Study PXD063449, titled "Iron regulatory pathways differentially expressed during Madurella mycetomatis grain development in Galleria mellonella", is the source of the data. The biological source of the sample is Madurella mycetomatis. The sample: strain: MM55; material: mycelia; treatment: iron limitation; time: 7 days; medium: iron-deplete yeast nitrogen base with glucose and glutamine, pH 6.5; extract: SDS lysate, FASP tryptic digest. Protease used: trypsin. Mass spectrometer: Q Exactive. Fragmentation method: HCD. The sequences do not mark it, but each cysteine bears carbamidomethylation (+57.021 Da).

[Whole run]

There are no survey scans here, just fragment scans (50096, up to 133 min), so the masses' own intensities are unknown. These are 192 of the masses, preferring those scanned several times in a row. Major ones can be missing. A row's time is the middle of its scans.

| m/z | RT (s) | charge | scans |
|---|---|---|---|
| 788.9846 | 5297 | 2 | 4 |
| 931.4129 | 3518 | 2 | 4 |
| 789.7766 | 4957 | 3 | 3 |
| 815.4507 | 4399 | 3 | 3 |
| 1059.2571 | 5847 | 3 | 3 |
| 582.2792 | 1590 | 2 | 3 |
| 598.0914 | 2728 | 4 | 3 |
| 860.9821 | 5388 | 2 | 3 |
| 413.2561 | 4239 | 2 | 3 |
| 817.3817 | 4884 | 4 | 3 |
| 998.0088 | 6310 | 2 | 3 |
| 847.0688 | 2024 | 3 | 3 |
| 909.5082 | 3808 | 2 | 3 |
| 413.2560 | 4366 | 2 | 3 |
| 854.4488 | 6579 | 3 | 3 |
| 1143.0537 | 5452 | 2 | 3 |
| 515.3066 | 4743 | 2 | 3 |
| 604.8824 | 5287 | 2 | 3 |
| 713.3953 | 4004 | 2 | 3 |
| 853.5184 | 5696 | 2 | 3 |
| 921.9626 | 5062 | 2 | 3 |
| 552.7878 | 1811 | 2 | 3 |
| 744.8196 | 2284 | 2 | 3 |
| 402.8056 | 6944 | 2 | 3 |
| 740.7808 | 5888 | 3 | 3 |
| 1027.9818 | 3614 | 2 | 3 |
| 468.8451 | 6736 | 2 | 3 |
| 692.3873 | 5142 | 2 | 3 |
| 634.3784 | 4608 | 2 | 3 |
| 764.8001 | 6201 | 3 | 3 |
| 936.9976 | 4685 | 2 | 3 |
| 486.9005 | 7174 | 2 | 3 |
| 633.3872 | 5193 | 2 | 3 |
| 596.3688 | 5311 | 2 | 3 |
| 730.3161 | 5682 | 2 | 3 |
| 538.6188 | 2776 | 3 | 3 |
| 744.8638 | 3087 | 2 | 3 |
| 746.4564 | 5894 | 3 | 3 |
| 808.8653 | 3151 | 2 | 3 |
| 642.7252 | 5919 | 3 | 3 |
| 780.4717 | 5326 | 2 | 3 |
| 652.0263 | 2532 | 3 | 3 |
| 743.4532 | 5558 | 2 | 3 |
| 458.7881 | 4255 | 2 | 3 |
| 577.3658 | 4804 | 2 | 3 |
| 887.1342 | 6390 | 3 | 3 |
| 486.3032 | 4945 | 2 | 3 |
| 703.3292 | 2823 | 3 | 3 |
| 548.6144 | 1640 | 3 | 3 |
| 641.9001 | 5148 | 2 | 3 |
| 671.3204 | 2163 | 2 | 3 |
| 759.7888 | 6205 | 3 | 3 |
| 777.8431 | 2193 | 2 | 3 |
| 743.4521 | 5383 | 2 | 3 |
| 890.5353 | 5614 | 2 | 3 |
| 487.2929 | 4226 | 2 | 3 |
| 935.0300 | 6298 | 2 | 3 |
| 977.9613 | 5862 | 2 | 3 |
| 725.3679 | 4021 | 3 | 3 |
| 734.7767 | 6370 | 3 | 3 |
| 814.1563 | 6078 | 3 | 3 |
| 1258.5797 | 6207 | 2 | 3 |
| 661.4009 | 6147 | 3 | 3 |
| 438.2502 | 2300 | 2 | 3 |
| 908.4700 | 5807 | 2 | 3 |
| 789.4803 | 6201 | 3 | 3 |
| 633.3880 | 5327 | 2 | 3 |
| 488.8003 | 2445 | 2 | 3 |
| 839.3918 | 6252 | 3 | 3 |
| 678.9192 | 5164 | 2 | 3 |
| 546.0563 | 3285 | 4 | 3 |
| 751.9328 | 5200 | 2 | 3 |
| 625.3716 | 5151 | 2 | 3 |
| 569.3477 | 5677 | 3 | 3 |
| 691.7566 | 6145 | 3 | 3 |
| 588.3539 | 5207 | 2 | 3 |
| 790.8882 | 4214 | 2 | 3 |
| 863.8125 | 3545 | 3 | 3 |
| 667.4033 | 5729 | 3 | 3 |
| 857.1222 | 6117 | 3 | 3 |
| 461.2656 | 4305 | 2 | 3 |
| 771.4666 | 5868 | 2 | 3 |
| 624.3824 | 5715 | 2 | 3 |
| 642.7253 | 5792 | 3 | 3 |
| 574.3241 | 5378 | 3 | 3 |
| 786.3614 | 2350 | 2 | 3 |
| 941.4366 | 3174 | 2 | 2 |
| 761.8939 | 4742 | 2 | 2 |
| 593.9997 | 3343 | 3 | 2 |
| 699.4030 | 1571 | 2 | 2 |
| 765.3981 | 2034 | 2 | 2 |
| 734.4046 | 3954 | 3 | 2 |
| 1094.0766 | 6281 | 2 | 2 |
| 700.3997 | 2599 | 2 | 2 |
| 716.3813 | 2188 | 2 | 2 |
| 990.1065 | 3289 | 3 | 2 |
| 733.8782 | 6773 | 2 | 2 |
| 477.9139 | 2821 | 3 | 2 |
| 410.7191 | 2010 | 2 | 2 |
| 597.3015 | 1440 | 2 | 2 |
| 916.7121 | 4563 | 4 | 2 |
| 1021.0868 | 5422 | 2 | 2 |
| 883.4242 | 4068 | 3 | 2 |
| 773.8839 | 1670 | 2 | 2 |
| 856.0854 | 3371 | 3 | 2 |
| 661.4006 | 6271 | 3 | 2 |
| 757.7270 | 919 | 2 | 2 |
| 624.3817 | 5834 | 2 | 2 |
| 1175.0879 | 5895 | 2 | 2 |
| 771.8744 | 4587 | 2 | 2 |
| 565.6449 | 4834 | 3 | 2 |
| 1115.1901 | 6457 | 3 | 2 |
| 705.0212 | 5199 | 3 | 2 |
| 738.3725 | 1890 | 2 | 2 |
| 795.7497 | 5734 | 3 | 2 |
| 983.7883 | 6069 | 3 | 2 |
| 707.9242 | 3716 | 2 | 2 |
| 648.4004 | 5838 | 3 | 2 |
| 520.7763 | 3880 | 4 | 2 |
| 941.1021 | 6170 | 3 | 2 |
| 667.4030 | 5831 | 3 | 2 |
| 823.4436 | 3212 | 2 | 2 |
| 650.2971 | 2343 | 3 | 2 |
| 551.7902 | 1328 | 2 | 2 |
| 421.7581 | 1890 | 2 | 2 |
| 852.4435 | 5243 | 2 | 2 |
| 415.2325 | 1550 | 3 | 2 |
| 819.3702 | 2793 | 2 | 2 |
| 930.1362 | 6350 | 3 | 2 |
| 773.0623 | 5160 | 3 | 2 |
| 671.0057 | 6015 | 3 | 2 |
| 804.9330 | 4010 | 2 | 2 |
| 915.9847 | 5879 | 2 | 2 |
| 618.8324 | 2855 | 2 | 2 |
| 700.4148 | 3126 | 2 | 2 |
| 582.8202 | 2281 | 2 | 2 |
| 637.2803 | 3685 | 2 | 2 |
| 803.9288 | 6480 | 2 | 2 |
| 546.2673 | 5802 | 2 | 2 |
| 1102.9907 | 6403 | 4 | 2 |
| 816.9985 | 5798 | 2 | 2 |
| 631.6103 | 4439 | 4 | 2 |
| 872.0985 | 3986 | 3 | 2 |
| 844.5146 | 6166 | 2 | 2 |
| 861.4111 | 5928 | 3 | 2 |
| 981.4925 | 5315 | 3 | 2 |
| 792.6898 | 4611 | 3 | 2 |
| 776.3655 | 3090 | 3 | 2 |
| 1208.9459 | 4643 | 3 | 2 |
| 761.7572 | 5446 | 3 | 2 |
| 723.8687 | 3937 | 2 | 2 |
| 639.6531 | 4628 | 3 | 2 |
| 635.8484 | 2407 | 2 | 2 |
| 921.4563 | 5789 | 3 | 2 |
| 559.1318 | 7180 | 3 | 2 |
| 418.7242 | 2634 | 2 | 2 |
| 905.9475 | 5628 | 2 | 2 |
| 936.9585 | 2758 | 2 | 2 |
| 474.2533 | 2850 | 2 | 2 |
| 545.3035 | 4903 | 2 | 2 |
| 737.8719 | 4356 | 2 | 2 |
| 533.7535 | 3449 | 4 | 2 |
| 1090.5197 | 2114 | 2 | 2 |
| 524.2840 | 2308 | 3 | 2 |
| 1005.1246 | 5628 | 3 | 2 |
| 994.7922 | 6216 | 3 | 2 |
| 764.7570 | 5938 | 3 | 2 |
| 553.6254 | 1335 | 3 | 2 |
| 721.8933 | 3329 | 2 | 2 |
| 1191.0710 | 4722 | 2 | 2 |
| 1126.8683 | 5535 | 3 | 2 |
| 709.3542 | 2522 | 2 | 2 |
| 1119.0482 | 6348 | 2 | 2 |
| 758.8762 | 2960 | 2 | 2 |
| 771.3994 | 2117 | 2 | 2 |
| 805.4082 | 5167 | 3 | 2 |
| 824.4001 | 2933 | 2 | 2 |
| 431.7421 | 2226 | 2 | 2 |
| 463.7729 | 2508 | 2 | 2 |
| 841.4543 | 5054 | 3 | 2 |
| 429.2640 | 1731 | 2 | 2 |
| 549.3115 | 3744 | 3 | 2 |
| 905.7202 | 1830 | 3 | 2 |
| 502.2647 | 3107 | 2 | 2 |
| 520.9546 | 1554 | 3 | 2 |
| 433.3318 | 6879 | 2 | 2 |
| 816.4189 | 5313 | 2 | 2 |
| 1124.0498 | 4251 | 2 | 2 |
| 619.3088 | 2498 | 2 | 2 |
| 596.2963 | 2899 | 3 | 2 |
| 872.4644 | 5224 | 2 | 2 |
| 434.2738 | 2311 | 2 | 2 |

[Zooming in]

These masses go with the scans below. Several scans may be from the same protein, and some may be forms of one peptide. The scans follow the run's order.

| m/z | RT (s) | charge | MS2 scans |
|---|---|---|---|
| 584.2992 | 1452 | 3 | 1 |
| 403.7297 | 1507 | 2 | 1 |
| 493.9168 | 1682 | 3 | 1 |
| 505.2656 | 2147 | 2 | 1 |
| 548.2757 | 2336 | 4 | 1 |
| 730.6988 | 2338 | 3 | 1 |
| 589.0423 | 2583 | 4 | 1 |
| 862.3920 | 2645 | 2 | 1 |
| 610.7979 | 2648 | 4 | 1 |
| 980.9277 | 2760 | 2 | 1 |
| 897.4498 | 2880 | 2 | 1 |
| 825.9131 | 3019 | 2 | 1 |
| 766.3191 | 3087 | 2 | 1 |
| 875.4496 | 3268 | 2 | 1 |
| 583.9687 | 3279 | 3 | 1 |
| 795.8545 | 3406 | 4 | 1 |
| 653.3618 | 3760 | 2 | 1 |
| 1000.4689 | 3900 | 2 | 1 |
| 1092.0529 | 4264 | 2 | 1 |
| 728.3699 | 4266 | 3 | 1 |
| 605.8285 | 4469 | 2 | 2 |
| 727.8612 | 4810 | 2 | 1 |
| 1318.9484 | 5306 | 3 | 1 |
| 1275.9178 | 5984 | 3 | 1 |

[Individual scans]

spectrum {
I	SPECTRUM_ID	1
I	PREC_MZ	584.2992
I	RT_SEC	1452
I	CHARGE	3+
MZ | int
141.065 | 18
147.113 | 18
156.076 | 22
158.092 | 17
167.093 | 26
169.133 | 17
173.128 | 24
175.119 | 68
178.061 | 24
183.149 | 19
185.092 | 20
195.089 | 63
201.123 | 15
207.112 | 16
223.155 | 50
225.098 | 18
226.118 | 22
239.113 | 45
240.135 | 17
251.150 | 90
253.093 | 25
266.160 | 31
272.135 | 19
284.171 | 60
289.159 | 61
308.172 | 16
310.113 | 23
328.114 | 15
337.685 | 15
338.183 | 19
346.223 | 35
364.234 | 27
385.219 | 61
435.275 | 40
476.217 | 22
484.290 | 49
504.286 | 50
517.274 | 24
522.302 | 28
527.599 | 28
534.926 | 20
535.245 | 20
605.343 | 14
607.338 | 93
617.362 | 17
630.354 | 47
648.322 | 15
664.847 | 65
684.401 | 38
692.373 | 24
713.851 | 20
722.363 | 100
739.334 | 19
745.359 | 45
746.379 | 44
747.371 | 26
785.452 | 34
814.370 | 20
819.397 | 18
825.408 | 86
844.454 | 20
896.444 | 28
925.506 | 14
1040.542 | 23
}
Ranking:
1) IGHDN[Deamidated]GVGRVDIVENR (99%)
Source protein: Argininosuccinate synthase (MMYC01_202371, A0A175W9J8)
Fragment assignments: y1-NH3 = 158.092, y1 = 175.119, y2-NH3 = 272.135, y2 = 289.159, b3 = 308.172, internal GHD = 310.113, internal RVDI = 484.290, y4 = 517.274, y14+++ = 527.599, y11++ = 607.338, y5 = 630.354, y12++ = 664.847, y13-NH3++ = 713.851, y13++ = 722.363, y15++ = 819.397, y7 = 844.454, y9-NH3 = 1040.542

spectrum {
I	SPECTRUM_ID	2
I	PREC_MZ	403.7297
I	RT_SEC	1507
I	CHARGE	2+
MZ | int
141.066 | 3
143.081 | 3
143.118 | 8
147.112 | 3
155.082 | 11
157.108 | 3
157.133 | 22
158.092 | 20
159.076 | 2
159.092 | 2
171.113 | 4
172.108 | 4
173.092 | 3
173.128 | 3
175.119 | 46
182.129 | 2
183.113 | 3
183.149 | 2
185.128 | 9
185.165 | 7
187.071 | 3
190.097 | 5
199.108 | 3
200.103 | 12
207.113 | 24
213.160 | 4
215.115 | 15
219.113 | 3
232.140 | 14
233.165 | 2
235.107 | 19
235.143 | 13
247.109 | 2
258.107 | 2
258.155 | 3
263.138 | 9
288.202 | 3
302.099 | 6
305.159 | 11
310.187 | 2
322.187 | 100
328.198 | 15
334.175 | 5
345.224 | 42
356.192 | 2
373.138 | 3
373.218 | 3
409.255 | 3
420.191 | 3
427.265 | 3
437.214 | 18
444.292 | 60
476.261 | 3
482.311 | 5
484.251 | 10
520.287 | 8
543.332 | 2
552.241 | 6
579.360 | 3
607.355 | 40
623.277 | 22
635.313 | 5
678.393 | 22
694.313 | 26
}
Ranking:
1) GAAYVLGR (99%)
Source protein: Argininosuccinate synthase (MMYC01_202371, A0A175W9J8)
Fragment assignments: internal AA = 143.081, internal LG-CO = 143.118, y1-H2O = 157.108, y1-NH3 = 158.092, internal LG = 171.113, a3 = 172.108, y1 = 175.119, internal VL-CO = 185.165, b3 = 200.103, internal AY-CO = 207.113, internal VL = 213.160, y2-NH3 = 215.115, y2 = 232.140, internal AY = 235.107, internal YV-CO = 235.143, internal YV = 263.138, y3-NH3 = 328.198, internal AYV = 334.175, y3 = 345.224, y4-NH3 = 427.265, y4 = 444.292, y5 = 607.355, y6 = 678.393
Probably co-isolated: LAADDFR [z=2] - b2 = 185.128, y2 = 322.187, y3 = 437.214, y4 = 552.241, y5 = 623.277, y6 = 694.313

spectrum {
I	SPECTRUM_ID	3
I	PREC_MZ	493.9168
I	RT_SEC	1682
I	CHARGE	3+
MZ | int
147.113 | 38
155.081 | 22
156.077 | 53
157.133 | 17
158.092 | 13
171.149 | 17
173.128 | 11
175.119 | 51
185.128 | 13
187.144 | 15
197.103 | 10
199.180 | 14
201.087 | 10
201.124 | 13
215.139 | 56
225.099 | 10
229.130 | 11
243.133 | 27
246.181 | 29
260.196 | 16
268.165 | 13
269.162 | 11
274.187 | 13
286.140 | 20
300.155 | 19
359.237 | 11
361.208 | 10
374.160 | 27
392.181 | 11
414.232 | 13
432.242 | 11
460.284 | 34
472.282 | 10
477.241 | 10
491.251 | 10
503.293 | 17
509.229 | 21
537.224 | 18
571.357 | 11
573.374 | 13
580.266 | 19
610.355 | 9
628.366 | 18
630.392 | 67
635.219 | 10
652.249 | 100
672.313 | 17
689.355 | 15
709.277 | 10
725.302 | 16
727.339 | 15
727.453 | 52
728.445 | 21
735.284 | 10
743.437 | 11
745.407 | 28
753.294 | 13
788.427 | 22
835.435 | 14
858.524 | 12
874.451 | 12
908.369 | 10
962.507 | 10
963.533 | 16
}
Ranking:
1) RGCYDTPGLTIAR (99%)
Source protein: Argininosuccinate synthase (MMYC01_202371, A0A175W9J8)
Fragment assignments: y1-NH3 = 158.092, y1 = 175.119, b2-NH3 = 197.103, y2-NH3 = 229.130, internal PGL = 268.165, y3 = 359.237, b3 = 374.160, y4 = 460.284, a4 = 509.229, b4 = 537.224, y5 = 573.374, y6 = 630.392, b5-NH3 = 635.219, b5 = 652.249, a6 = 725.302, y7 = 727.453, b6-H2O = 735.284, b6 = 753.294

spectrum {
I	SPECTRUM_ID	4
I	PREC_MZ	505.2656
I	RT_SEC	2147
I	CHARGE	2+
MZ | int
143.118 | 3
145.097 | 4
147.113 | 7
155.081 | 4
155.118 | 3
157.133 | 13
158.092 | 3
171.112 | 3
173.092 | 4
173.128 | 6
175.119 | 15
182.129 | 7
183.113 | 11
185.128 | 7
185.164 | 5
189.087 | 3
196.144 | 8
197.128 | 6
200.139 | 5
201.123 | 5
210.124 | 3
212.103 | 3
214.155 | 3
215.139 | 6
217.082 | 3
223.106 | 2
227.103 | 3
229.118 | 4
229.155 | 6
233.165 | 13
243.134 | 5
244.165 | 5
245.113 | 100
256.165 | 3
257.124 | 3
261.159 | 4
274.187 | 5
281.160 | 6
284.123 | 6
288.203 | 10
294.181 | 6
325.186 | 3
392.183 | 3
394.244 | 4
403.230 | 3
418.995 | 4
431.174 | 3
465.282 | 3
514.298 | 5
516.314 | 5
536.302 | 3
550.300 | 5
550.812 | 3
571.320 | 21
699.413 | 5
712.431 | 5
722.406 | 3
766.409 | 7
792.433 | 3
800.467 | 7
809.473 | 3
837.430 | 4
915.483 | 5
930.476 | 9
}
Ranking:
1) ATDSVELFK (65%)
Source protein: Argininosuccinate synthase (MMYC01_202371, A0A175W9J8), if the peptide is right
Fragment assignments: a2 = 145.097, y1 = 147.113, b2-H2O = 155.081, b2 = 173.092, y2 = 294.181, y4 = 536.302, y6 = 722.406, y7 = 837.430

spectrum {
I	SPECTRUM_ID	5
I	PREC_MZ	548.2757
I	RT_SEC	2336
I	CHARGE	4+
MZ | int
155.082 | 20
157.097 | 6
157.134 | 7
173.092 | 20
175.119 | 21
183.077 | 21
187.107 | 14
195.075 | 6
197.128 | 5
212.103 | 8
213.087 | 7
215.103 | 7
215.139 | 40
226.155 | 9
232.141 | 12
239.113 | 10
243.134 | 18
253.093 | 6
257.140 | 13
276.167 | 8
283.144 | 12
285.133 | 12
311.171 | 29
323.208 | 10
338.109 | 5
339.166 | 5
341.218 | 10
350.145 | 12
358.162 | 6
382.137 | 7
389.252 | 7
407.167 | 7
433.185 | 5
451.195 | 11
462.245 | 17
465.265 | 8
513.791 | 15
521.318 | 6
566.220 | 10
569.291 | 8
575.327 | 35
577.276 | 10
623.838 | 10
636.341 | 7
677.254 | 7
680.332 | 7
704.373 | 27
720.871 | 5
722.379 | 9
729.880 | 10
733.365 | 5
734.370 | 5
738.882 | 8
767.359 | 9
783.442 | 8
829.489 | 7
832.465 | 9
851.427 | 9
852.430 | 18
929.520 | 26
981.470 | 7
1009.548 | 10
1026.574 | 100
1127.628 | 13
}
Ranking:
1) EAGVLEDPDHTPPKELWTR (99%)
Source protein: Argininosuccinate synthase (MMYC01_202371, A0A175W9J8)
Fragment assignments: internal GV = 157.097, a2 = 173.092, y1 = 175.119, b2-H2O = 183.077, internal DP = 213.087, internal LE-CO = 215.139, internal PK = 226.155, internal HT = 239.113, internal LE = 243.134, internal DH = 253.093, y2 = 276.167, internal PPK = 323.208, b4-H2O = 339.166, internal AGVL = 341.218, internal PDH = 350.145, internal LED = 358.162, internal PDHT = 451.195, y3 = 462.245, y7++ = 465.265, y8++ = 513.791, y4 = 575.327, y10-H2O++ = 623.838, y5 = 704.373, y12-H2O++ = 729.880, y12++ = 738.882, y6 = 832.465, y7 = 929.520, y8-NH3 = 1009.548, y8 = 1026.574, y9 = 1127.628

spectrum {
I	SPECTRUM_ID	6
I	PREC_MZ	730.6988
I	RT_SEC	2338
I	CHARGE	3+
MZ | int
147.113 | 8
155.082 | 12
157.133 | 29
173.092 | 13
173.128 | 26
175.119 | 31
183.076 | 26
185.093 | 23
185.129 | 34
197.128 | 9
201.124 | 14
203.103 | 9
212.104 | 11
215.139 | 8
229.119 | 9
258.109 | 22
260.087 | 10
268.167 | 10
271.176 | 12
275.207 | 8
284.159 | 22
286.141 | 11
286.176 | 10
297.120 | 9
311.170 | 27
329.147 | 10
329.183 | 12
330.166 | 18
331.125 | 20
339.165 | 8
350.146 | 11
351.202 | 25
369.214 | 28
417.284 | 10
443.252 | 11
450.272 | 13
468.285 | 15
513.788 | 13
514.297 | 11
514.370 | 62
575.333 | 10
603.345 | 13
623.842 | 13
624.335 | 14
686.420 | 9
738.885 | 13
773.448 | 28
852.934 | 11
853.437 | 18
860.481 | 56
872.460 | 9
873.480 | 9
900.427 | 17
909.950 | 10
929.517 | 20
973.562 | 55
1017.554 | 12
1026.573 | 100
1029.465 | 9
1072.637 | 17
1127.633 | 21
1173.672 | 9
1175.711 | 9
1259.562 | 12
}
The same neutral mass as scan 5, at another charge and at about the same time. The peaks in common include that scan's y1, y4, y7, y8, y8++, y9 and y12++.
Ranking:
1) EAGVLEDPDHTPPKELWTR (90%)
Source protein: Argininosuccinate synthase (MMYC01_202371, A0A175W9J8)
Fragment assignments: a2 = 173.092, y1 = 175.119, b2-H2O = 183.076, b3 = 258.109, b4-H2O = 339.165, internal PDH = 350.146, internal PKEL = 468.285, y8++ = 513.788, y4 = 575.333, y10-H2O++ = 623.842, y10-NH3++ = 624.335, y12++ = 738.885, y7 = 929.517, y8 = 1026.573, y9 = 1127.633

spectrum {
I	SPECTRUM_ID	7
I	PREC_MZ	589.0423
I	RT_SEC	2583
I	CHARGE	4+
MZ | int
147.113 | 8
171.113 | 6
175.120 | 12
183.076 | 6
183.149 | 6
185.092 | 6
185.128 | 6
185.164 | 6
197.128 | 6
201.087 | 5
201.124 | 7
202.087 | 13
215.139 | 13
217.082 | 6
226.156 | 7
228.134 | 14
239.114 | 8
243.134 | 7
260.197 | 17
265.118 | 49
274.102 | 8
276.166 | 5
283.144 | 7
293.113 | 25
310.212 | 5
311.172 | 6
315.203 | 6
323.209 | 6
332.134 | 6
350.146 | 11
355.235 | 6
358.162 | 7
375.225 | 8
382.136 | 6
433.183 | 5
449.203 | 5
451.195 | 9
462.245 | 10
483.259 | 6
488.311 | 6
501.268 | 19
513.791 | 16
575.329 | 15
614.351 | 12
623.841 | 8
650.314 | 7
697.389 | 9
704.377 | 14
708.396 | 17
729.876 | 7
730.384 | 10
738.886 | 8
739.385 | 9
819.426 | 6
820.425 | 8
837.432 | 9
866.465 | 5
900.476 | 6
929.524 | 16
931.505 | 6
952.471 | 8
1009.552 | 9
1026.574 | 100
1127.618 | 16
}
Against scan 6, the neutral mass is about 163.07 Da heavier. The peaks in common include scan 6's y1, y4, y7, y8, y8++, y9 and y12++.
Ranking:
1) YEAGVLEDPDHTPPKELWTR (99%)
Source protein: Argininosuccinate synthase (MMYC01_202371, A0A175W9J8)
Fragment assignments: y1 = 175.120, internal EA-H2O = 183.076, internal EA = 201.087, internal LE-CO = 215.139, internal PK = 226.156, internal AGV = 228.134, internal HT = 239.114, internal LE = 243.134, a2 = 265.118, y2 = 276.166, b2 = 293.113, internal PPK = 323.209, internal PDH = 350.146, internal LED = 358.162, internal PDHT = 451.195, y3 = 462.245, y8++ = 513.791, y4 = 575.329, y10-H2O++ = 623.841, y5 = 704.377, y12-H2O++ = 729.876, y12-NH3++ = 730.384, y12++ = 738.886, y12++ isotope = 739.385, y7 = 929.524, y8-NH3 = 1009.552, y8 = 1026.574, y9 = 1127.618

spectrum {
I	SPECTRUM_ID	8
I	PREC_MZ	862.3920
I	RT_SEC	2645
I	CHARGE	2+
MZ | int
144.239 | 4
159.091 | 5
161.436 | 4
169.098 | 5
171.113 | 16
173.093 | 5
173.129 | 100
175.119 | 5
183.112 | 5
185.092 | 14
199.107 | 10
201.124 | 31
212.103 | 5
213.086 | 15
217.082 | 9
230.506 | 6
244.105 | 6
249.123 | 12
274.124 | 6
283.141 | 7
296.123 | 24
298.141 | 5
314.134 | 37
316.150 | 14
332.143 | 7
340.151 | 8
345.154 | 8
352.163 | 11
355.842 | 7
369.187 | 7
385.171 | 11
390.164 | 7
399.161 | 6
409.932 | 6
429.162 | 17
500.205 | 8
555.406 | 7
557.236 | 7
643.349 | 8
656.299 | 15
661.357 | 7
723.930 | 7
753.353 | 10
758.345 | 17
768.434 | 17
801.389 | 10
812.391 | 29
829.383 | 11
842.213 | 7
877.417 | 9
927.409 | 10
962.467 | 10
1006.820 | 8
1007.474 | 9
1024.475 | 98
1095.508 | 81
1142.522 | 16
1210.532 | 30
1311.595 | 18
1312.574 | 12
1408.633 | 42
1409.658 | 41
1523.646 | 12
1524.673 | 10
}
Ranking:
1) TVDPTDAPDRPYEFT (99%)
Source protein: Argininosuccinate synthase (MMYC01_202371, A0A175W9J8)
Fragment assignments: internal AP = 169.098, internal PT-CO = 171.113, a2 = 173.129, b2-H2O = 183.112, internal DP-CO = 185.092, internal PT = 199.107, b2 = 201.124, internal DP = 213.086, internal TD = 217.082, y2-H2O = 249.123, internal DPT-H2O = 296.123, b3-H2O = 298.141, internal DPT = 314.134, b3 = 316.150, internal PDR = 369.187, internal PTDA = 385.171, internal PYE = 390.164, internal DPTD = 429.162, y5 = 656.299, internal PDRPYE = 758.345, y6 = 812.391, y7 = 927.409, y8 = 1024.475, y9 = 1095.508, y10 = 1210.532, y11 = 1311.595, y12 = 1408.633, y13 = 1523.646

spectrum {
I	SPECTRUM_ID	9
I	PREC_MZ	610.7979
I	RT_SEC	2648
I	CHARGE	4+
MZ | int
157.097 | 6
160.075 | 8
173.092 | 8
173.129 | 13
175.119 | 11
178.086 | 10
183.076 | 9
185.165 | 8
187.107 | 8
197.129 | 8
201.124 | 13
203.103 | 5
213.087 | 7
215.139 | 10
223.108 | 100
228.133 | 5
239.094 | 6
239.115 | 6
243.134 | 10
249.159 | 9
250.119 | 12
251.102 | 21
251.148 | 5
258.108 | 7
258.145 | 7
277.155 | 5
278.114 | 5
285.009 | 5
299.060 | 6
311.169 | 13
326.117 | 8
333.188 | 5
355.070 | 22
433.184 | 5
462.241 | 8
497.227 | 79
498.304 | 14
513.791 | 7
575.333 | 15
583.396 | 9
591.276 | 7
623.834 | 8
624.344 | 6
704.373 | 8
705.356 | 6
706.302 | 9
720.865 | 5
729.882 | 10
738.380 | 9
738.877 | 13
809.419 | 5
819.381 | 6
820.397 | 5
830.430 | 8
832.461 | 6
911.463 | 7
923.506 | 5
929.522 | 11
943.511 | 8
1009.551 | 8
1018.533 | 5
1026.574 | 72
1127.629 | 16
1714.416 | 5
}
Relative to scan 7, the neutral mass is about 87.02 Da heavier. Shared peaks include that scan's y3, y4, y5, y7, y8, y8++, y9 and y12++.
Ranking:
1) SYEAGVLEDPDHTPPKELWTR (99%)
Source protein: Argininosuccinate synthase (MMYC01_202371, A0A175W9J8)
Fragment assignments: internal GV = 157.097, y1 = 175.119, internal DP = 213.087, internal LE-CO = 215.139, a2 = 223.108, internal AGV = 228.133, internal HT = 239.115, internal LE = 243.134, b2 = 251.102, internal EAG = 258.108, internal KE = 258.145, y3 = 462.241, y8++ = 513.791, y4 = 575.333, y10-H2O++ = 623.834, y5 = 704.373, y12-H2O++ = 729.882, y12++ = 738.877, y6 = 832.461, y7 = 929.522, y8-NH3 = 1009.551, y8 = 1026.574, y9 = 1127.629

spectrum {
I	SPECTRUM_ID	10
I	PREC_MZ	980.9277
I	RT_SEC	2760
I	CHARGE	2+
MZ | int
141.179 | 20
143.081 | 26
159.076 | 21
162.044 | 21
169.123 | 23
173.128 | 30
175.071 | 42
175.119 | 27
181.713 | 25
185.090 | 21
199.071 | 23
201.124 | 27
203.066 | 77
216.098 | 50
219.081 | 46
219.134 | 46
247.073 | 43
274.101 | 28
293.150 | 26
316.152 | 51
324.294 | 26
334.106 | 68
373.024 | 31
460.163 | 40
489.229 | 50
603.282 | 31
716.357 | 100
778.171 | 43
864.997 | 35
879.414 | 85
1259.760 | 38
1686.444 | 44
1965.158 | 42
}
Ranking:
1) KSDASNLYSQEDASMDSL (90%)
Source protein: Argininosuccinate synthase (MMYC01_202371, A0A175W9J8)
Fragment assignments: y2-H2O = 201.124, y2 = 219.134, internal SDA = 274.101, y3-H2O = 316.152, internal SMD = 334.106, b5 = 489.229, b6 = 603.282, b7 = 716.357, b8 = 879.414

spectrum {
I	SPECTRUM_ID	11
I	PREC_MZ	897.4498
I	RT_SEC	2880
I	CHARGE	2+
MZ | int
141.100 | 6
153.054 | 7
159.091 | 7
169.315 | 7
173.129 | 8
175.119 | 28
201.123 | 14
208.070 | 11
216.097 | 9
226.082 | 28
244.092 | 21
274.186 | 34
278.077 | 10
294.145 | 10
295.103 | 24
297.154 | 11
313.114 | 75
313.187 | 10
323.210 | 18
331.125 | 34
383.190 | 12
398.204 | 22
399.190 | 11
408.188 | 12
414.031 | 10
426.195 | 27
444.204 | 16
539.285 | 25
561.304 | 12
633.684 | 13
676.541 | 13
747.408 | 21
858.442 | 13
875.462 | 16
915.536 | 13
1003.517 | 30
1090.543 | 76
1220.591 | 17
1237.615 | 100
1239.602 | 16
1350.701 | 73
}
Ranking:
1) ENSIIFSQQSVTGEVR (90%)
Source protein: Argininosuccinate synthase (MMYC01_202371, A0A175W9J8)
Fragment assignments: internal SI-CO = 173.129, y1 = 175.119, internal SI = 201.123, a2 = 216.097, b2-H2O = 226.082, b2 = 244.092, y2 = 274.186, b3-H2O = 313.114, b3 = 331.125, b4-H2O = 426.195, b4 = 444.204, b5-H2O = 539.285, y5 = 561.304, y7 = 747.408, y8-NH3 = 858.442, y8 = 875.462, y9 = 1003.517, y10 = 1090.543, y11-NH3 = 1220.591, y11 = 1237.615, y12 = 1350.701

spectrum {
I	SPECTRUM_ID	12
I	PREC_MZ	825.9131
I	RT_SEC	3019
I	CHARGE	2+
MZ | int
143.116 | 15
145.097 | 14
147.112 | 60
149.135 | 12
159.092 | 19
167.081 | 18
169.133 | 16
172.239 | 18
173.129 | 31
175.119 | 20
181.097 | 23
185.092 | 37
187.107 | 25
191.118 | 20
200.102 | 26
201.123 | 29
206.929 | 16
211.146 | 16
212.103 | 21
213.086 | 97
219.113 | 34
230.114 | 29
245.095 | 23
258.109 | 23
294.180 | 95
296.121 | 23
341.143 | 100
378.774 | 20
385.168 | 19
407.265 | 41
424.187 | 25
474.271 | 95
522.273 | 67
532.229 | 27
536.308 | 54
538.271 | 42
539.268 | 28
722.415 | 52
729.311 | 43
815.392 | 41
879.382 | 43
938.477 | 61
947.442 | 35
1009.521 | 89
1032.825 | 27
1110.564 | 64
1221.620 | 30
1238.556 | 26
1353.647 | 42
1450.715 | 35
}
Ranking:
1) VTPDQTATDSVELFK (99%)
Source protein: Argininosuccinate synthase (MMYC01_202371, A0A175W9J8)
Fragment assignments: y1 = 147.112, a2 = 173.129, b2 = 201.123, y2 = 294.180, internal PDQ = 341.143, y3 = 407.265, y4 = 536.308, y6 = 722.415, y8 = 938.477, y9 = 1009.521, y10 = 1110.564, y12 = 1353.647, y13 = 1450.715

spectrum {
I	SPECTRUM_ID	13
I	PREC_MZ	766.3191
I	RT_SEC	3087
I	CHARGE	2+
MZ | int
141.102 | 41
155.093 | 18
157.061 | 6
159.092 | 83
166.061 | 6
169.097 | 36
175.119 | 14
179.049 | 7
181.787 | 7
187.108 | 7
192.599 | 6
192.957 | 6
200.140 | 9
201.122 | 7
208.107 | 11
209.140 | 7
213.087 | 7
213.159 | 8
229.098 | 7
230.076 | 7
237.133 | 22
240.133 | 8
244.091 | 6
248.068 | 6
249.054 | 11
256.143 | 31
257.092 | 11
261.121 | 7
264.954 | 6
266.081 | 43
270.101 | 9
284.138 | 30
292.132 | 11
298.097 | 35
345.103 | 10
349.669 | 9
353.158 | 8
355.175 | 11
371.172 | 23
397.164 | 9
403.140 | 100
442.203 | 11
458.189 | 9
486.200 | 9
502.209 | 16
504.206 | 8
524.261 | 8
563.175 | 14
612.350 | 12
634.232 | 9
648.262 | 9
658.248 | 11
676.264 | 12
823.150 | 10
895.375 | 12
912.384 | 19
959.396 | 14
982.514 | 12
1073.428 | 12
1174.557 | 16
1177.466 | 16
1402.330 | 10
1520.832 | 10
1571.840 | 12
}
Ranking:
1) APWSMDDNLVHCS (99%)
Source protein: Argininosuccinate synthase (MMYC01_202371, A0A175W9J8)
Fragment assignments: a2 = 141.102, immonium W = 159.092, b2 = 169.097, y2-H2O = 248.068, y2 = 266.081, internal DDN = 345.103, internal PWS-H2O = 353.158, b3 = 355.175, internal PWS = 371.172, internal VHC = 397.164, y3 = 403.140, b4 = 442.203, internal DDNL = 458.189, y4 = 502.209, y8 = 959.396, y10 = 1177.466

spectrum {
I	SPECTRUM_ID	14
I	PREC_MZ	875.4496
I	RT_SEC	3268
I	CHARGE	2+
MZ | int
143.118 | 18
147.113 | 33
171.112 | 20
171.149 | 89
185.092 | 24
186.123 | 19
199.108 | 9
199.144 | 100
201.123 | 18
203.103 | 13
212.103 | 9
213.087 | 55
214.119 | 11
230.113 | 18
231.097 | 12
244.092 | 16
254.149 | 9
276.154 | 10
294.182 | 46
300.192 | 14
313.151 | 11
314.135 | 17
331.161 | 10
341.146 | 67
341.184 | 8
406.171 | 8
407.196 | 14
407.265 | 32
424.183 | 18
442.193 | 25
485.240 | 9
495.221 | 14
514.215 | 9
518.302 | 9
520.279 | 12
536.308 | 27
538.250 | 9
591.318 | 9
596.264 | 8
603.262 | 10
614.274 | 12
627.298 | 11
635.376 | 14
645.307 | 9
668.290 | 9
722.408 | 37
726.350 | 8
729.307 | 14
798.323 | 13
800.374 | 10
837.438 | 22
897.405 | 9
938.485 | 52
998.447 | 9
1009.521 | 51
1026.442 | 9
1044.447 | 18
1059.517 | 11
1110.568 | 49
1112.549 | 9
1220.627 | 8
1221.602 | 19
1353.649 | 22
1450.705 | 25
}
Against scan 12, this peptide measures about 99.07 Da heavier. Shared peaks include that scan's y3, y4, y6, y8, y9, y10, y12 and y13. Shifted by that mass: scan 12's b2 to 300.192 (b3 here).
Ranking:
1) VVTPDQTATDSVELFK (99%)
Source protein: Argininosuccinate synthase (MMYC01_202371, A0A175W9J8)
Fragment assignments: y1 = 147.113, a2 = 171.149, internal PD-CO = 185.092, internal TP = 199.108, b2 = 199.144, internal VT = 201.123, internal QT-H2O = 212.103, internal PD = 213.087, internal QT = 230.113, internal DQ = 244.092, y2 = 294.182, b3 = 300.192, internal TPD = 314.135, internal PDQ = 341.146, y3 = 407.265, internal TPDQ = 442.193, y4-H2O = 518.302, y4 = 536.308, y5 = 635.376, y6 = 722.408, y7 = 837.438, y8 = 938.485, y9 = 1009.521, y10 = 1110.568, y11-H2O = 1220.627, y11-NH3 = 1221.602, y12 = 1353.649, y13 = 1450.705
Probably co-isolated: AVTESDDAELQALMEK [z=2] - b2 = 171.112, y2 = 276.154, y3 = 407.196, y4 = 520.279, y5 = 591.318, b6 = 603.262

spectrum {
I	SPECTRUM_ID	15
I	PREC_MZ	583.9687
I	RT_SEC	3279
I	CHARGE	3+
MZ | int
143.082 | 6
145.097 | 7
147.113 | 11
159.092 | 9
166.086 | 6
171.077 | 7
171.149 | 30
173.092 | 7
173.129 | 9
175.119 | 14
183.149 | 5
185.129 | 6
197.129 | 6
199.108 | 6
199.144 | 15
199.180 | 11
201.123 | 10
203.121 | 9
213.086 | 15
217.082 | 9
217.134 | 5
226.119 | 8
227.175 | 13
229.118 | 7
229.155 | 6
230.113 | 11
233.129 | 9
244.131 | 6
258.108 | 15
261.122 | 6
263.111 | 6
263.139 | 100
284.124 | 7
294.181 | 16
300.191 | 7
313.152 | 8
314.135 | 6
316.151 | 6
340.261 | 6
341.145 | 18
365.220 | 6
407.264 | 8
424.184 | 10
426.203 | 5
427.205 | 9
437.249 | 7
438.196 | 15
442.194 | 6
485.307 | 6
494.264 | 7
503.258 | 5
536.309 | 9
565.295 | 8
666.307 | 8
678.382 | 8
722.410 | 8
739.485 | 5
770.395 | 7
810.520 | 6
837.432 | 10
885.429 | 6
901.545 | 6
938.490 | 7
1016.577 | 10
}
The same neutral mass as scan 14, in a different charge state and at about the same time. Shared peaks include scan 14's b3, y1, y2, y3, y4, y6, y7 and y8.
Ranking:
1) VVTPDQTATDSVELFK (99%)
Source protein: Argininosuccinate synthase (MMYC01_202371, A0A175W9J8)
Fragment assignments: y1 = 147.113, a2 = 171.149, b2 = 199.144, y2 = 294.181, b3 = 300.191, y3 = 407.264, b5-H2O = 494.264, y4 = 536.309, y6 = 722.410, y7 = 837.432, y8 = 938.490

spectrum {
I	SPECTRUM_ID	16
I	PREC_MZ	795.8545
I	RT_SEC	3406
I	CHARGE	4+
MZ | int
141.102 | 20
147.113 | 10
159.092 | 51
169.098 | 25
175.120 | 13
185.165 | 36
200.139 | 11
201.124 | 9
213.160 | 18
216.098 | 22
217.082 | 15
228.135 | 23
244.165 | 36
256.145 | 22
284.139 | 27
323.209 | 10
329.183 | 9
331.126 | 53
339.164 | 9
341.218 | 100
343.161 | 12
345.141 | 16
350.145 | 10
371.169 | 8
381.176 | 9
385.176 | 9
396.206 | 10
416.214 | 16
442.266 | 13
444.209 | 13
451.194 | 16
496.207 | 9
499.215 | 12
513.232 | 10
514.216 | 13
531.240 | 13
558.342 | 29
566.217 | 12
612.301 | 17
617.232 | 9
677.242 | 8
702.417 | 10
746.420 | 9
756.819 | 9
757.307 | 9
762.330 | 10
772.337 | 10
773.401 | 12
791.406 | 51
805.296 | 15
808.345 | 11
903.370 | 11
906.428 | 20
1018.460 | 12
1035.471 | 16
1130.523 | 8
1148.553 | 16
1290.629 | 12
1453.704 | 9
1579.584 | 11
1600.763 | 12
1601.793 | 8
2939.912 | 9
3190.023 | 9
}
Ranking:
1) APWSMDDNLVHCSYEAGVLEDPDHTPPK (90%)
Source protein: Argininosuccinate synthase (MMYC01_202371, A0A175W9J8)
Fragment assignments: a2 = 141.102, y1 = 147.113, immonium W = 159.092, b2 = 169.098, internal AGV = 228.135, y2 = 244.165, y3-H2O = 323.209, y6-NH3++ = 339.164, y3 = 341.218, internal DNL = 343.161, internal PDH = 350.145, internal PWS = 371.169, y7++ = 396.206, y4 = 442.266, internal PDHT = 451.194, b13++ = 757.307, y7-H2O = 773.401, y7 = 791.406, b15++ = 903.370, y8 = 906.428, y9-NH3 = 1018.460, y9 = 1035.471, y10 = 1148.553

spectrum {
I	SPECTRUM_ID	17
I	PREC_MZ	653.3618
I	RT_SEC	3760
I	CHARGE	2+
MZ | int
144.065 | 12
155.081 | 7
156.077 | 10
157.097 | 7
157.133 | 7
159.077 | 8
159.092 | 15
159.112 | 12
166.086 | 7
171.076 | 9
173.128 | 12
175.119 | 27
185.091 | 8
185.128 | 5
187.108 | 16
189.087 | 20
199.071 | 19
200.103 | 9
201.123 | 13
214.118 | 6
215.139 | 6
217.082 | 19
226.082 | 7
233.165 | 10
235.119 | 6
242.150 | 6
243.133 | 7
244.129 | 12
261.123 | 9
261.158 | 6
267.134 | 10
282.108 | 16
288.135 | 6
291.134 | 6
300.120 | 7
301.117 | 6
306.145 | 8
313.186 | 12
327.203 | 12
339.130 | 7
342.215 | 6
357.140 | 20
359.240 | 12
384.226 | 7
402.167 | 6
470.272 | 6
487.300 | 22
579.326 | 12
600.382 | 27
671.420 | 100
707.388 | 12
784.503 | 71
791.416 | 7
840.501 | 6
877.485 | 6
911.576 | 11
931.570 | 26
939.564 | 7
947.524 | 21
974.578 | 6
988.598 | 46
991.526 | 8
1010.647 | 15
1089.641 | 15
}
Ranking:
1) DTTGFIAIQAIR (99%)
Source protein: Argininosuccinate synthase (MMYC01_202371, A0A175W9J8)
Fragment assignments: internal IA-CO = 157.133, internal TG = 159.077, y1 = 175.119, internal IA = 185.128, a2 = 189.087, b2-H2O = 199.071, internal QA = 200.103, b2 = 217.082, internal FI-CO = 233.165, internal IQ = 242.150, internal FI = 261.158, internal TGF-H2O = 288.135, b3-H2O = 300.120, internal TGF = 306.145, internal AIQ = 313.186, y3-NH3 = 342.215, b4-H2O = 357.140, y3 = 359.240, internal AIQA = 384.226, y4-NH3 = 470.272, y4 = 487.300, y5 = 600.382, y6 = 671.420, y7 = 784.503, y8 = 931.570, y9 = 988.598, y10 = 1089.641

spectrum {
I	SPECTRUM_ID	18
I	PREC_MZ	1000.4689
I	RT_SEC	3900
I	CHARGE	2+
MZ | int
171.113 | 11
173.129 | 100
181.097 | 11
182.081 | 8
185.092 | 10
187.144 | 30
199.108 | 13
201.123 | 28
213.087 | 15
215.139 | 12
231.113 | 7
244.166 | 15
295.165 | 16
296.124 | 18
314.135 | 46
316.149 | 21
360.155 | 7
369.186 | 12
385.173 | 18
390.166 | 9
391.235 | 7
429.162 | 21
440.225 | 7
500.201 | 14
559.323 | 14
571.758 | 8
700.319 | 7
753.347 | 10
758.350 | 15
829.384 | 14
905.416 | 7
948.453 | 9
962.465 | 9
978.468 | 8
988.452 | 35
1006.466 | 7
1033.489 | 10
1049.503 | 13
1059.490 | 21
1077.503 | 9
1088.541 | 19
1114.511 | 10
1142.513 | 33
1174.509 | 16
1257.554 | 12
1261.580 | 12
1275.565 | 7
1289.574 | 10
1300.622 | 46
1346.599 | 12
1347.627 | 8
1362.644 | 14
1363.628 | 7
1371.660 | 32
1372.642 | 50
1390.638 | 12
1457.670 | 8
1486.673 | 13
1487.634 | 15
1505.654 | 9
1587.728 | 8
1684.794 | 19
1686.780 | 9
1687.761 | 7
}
Relative to scan 8, this peptide measures about 276.15 Da heavier. The peaks in common include that scan's b2 and b3. Moved by the same mass: that scan's y6 to 1088.541 (y8 here), y8 to 1300.622 (y10 here), y9 to 1371.660 (y11 here), y10 to 1486.673 (y12 here), y11 to 1587.728 (y13 here).
Ranking:
1) TVDPTDAPDRPYEFTIY (99%)
Source protein: Argininosuccinate synthase (MMYC01_202371, A0A175W9J8)
Fragment assignments: a2 = 173.129, y1 = 182.081, b2 = 201.123, y2 = 295.165, internal DPT-H2O = 296.124, internal DPT = 314.135, b3 = 316.149, internal PDR = 369.186, internal PTDA = 385.173, internal PYE = 390.166, internal DPTD = 429.162, internal APDR = 440.225, b7 = 700.319, internal PDRPYE = 758.350, y8 = 1088.541, y10 = 1300.622, y11 = 1371.660, b13 = 1457.670, y12 = 1486.673, y13 = 1587.728, y14 = 1684.794, b15-H2O = 1687.761

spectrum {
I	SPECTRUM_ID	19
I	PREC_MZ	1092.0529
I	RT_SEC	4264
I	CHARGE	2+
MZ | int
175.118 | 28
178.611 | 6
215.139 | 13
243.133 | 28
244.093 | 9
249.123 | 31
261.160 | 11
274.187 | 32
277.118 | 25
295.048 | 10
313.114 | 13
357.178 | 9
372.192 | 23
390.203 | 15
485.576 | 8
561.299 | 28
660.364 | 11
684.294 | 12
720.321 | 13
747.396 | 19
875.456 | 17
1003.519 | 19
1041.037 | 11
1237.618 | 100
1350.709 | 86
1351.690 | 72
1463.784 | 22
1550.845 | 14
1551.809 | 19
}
Against scan 11, the neutral mass is about 389.21 Da heavier. Shared peaks include scan 11's y1, y2, y5, y7, y8, y9, y11 and y12. Shifted by that mass: scan 11's b3 to 720.321 (b6 here).
Ranking:
1) EFLENSIIFSQQSVTGEVR (99%)
Source protein: Argininosuccinate synthase (MMYC01_202371, A0A175W9J8)
Fragment assignments: y1 = 175.118, internal LE-CO = 215.139, internal LE = 243.133, internal EN = 244.093, a2 = 249.123, internal FL = 261.160, y2 = 274.187, b2 = 277.118, internal LEN = 357.178, b3-H2O = 372.192, b3 = 390.203, y5 = 561.299, y6 = 660.364, b6 = 720.321, y7 = 747.396, y8 = 875.456, y9 = 1003.519, y11 = 1237.618, y12 = 1350.709, y13 = 1463.784

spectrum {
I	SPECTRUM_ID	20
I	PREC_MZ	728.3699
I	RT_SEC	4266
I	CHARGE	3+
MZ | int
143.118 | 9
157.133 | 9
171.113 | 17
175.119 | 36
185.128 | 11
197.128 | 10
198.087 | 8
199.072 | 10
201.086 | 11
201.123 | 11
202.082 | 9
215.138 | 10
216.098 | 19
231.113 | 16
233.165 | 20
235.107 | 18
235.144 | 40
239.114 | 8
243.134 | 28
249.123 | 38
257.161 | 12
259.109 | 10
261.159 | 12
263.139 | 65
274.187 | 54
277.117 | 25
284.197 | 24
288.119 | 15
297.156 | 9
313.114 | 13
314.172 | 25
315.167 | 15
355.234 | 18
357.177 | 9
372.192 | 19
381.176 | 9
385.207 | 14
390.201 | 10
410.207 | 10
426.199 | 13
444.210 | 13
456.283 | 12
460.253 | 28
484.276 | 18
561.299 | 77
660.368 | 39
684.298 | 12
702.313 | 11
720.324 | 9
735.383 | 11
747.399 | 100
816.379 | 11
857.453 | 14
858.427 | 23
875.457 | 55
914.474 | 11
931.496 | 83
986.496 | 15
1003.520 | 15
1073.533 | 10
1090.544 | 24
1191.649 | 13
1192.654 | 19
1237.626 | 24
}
The same neutral mass as scan 19, in a different charge state and at about the same time. Recurring here: that scan's y1, y2, y5, y6, y7, y8, y9 and y11.
Ranking:
1) EFLENSIIFSQQSVTGEVR (99%)
Source protein: Argininosuccinate synthase (MMYC01_202371, A0A175W9J8)
Fragment assignments: y1 = 175.119, internal SQ-H2O = 198.087, internal SI = 201.123, internal NS = 202.082, internal LE-CO = 215.138, internal SQ = 216.098, internal FL-CO = 233.165, internal FS = 235.107, internal LE = 243.134, a2 = 249.123, y2-NH3 = 257.161, b2-H2O = 259.109, internal FL = 261.159, y2 = 274.187, b2 = 277.117, internal TGE = 288.119, internal NSI-H2O = 297.156, internal NSI = 315.167, internal LEN = 357.177, b3-H2O = 372.192, b3 = 390.201, internal LENS = 444.210, y4 = 460.253, y5 = 561.299, y6 = 660.368, b6-H2O = 702.313, b6 = 720.324, y7 = 747.399, b7-NH3 = 816.379, y8-H2O = 857.453, y8-NH3 = 858.427, y8 = 875.457, y9-NH3 = 986.496, y9 = 1003.520, y10-NH3 = 1073.533, y10 = 1090.544, y11 = 1237.626

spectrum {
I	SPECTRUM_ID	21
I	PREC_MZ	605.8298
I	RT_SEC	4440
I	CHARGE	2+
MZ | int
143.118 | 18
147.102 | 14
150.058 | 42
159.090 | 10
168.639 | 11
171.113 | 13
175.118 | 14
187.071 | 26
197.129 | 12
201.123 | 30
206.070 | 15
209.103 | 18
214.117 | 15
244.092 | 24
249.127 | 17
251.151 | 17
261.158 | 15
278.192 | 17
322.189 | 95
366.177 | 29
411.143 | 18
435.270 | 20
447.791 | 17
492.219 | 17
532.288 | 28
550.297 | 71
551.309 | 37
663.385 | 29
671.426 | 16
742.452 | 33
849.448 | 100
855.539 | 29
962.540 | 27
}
Ranking:
1) LAHLDLEGLVM (99%)
Source protein: Argininosuccinate synthase (MMYC01_202371, A0A175W9J8)
Fragment assignments: internal GL-CO = 143.118, y1 = 150.058, internal GL = 171.113, internal EG = 187.071, internal AH = 209.103, y2 = 249.127, internal HL = 251.151, b3 = 322.189, internal HLD = 366.177, b4 = 435.270, b5-H2O = 532.288, b5 = 550.297, b6 = 663.385, b8 = 849.448, b9 = 962.540

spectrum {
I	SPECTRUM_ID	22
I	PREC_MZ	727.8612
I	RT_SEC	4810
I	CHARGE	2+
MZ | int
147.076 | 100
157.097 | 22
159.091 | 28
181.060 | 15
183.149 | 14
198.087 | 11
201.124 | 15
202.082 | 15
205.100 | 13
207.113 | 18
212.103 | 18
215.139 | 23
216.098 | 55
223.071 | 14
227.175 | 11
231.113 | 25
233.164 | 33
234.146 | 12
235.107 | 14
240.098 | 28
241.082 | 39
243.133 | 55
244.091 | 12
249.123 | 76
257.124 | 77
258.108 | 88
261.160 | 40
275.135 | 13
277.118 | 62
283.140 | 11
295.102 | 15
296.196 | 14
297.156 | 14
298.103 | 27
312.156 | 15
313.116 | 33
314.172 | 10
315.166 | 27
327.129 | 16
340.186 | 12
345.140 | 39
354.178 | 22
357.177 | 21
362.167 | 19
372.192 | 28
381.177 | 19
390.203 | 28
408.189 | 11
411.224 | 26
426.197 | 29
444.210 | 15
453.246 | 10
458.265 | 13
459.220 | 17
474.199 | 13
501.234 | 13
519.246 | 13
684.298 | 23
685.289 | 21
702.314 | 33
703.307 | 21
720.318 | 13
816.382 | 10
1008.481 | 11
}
Relative to scan 20, this peptide measures about 728.38 Da lighter. The peaks in common include that scan's b2, b3 and b6. Moved by the same mass: scan 20's y8 to 147.076 (y1 here), y9 to 275.135 (y2 here), y10 to 362.167 (y3 here).
Ranking:
1) EFLENSIIFSQQ (99%)
Source protein: Argininosuccinate synthase (MMYC01_202371, A0A175W9J8)
Fragment assignments: y1 = 147.076, a2 = 249.123, y2-H2O = 257.124, y2-NH3 = 258.108, y2 = 275.135, b2 = 277.118, internal NSI-H2O = 297.156, internal NSI = 315.166, y3-NH3 = 345.140, internal LEN = 357.177, y3 = 362.167, b3-H2O = 372.192, b3 = 390.203, internal LENS = 444.210, b4-H2O = 501.234, b4 = 519.246, b6-H2O = 702.314, b6 = 720.318, b7-NH3 = 816.382

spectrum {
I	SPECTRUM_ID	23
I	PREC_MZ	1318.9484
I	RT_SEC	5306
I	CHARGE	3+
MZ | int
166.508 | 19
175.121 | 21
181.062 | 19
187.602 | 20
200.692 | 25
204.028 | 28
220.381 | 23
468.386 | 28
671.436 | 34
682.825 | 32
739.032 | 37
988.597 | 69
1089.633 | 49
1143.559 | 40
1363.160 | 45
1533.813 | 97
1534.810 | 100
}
Ranking:
1) KSDASNLYSQEDASMDSLENFSPMDTTGFIAIQAIR picked at isotope +2 (60%)
Source protein: Argininosuccinate synthase (MMYC01_202371, A0A175W9J8), if the peptide is right
Fragment assignments: y1 = 175.121, y9 = 988.597, y10 = 1089.633, y14 = 1533.813, y14 isotope = 1534.810

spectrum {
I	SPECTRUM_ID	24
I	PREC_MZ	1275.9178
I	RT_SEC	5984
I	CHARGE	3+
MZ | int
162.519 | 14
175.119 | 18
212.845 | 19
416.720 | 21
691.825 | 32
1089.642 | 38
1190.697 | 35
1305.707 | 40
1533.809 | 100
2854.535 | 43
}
Ranking:
1) SDASNLYSQEDASMDSLENFSPMDTTGFIAIQAIR picked at isotope +1 (55%)
Source protein: Argininosuccinate synthase (MMYC01_202371, A0A175W9J8), if the peptide is right
Fragment assignments: y1 = 175.119, y10 = 1089.642, y11 = 1190.697, y12 = 1305.707, y14 = 1533.809

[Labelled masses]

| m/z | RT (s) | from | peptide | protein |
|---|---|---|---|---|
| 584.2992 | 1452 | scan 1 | IGHDN[Deamidated]GVGRVDIVENR | Argininosuccinate synthase (A0A175W9J8) |
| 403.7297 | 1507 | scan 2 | GAAYVLGR | Argininosuccinate synthase (A0A175W9J8) |
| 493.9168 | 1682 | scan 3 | RGCYDTPGLTIAR | Argininosuccinate synthase (A0A175W9J8) |
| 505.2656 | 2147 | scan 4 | ATDSVELFK (uncertain) | Argininosuccinate synthase (A0A175W9J8), if the peptide is right |
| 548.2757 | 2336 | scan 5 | EAGVLEDPDHTPPKELWTR | Argininosuccinate synthase (A0A175W9J8) |
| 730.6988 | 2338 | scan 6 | EAGVLEDPDHTPPKELWTR | Argininosuccinate synthase (A0A175W9J8) |
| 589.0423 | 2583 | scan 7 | YEAGVLEDPDHTPPKELWTR | Argininosuccinate synthase (A0A175W9J8) |
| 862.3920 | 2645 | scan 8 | TVDPTDAPDRPYEFT | Argininosuccinate synthase (A0A175W9J8) |
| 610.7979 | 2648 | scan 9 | SYEAGVLEDPDHTPPKELWTR | Argininosuccinate synthase (A0A175W9J8) |
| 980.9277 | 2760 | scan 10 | KSDASNLYSQEDASMDSL | Argininosuccinate synthase (A0A175W9J8) |
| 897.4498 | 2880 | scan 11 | ENSIIFSQQSVTGEVR | Argininosuccinate synthase (A0A175W9J8) |
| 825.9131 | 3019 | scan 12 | VTPDQTATDSVELFK | Argininosuccinate synthase (A0A175W9J8) |
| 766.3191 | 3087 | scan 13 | APWSMDDNLVHCS | Argininosuccinate synthase (A0A175W9J8) |
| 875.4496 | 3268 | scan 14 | VVTPDQTATDSVELFK | Argininosuccinate synthase (A0A175W9J8) |
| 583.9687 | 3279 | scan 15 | VVTPDQTATDSVELFK | Argininosuccinate synthase (A0A175W9J8) |
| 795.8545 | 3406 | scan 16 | APWSMDDNLVHCSYEAGVLEDPDHTPPK | Argininosuccinate synthase (A0A175W9J8) |
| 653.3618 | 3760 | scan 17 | DTTGFIAIQAIR | Argininosuccinate synthase (A0A175W9J8) |
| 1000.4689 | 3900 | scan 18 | TVDPTDAPDRPYEFTIY | Argininosuccinate synthase (A0A175W9J8) |
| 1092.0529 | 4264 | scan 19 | EFLENSIIFSQQSVTGEVR | Argininosuccinate synthase (A0A175W9J8) |
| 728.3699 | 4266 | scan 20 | EFLENSIIFSQQSVTGEVR | Argininosuccinate synthase (A0A175W9J8) |
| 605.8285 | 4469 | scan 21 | LAHLDLEGLVM | Argininosuccinate synthase (A0A175W9J8) |
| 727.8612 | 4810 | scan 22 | EFLENSIIFSQQ | Argininosuccinate synthase (A0A175W9J8) |
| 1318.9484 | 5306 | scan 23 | KSDASNLYSQEDASMDSLENFSPMDTTGFIAIQAIR picked at isotope +2 (uncertain) | Argininosuccinate synthase (A0A175W9J8), if the peptide is right |
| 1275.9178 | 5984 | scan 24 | SDASNLYSQEDASMDSLENFSPMDTTGFIAIQAIR picked at isotope +1 (uncertain) | Argininosuccinate synthase (A0A175W9J8), if the peptide is right |

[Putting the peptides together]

- Scans 1, 2, 3, 5, 6, 7, 8, 9, 10, 11, 12, 13, 14, 15, 16, 17, 18, 19, 20, 21 and 22: 18 peptides of Argininosuccinate synthase (MMYC01_202371, A0A175W9J8). These scans cover residues 192-241, 250-265, 270-285, 292-315, 346-364, 370-395 and 402-413 of its 430 residues. Scans 4, 23 and 24 may belong here too.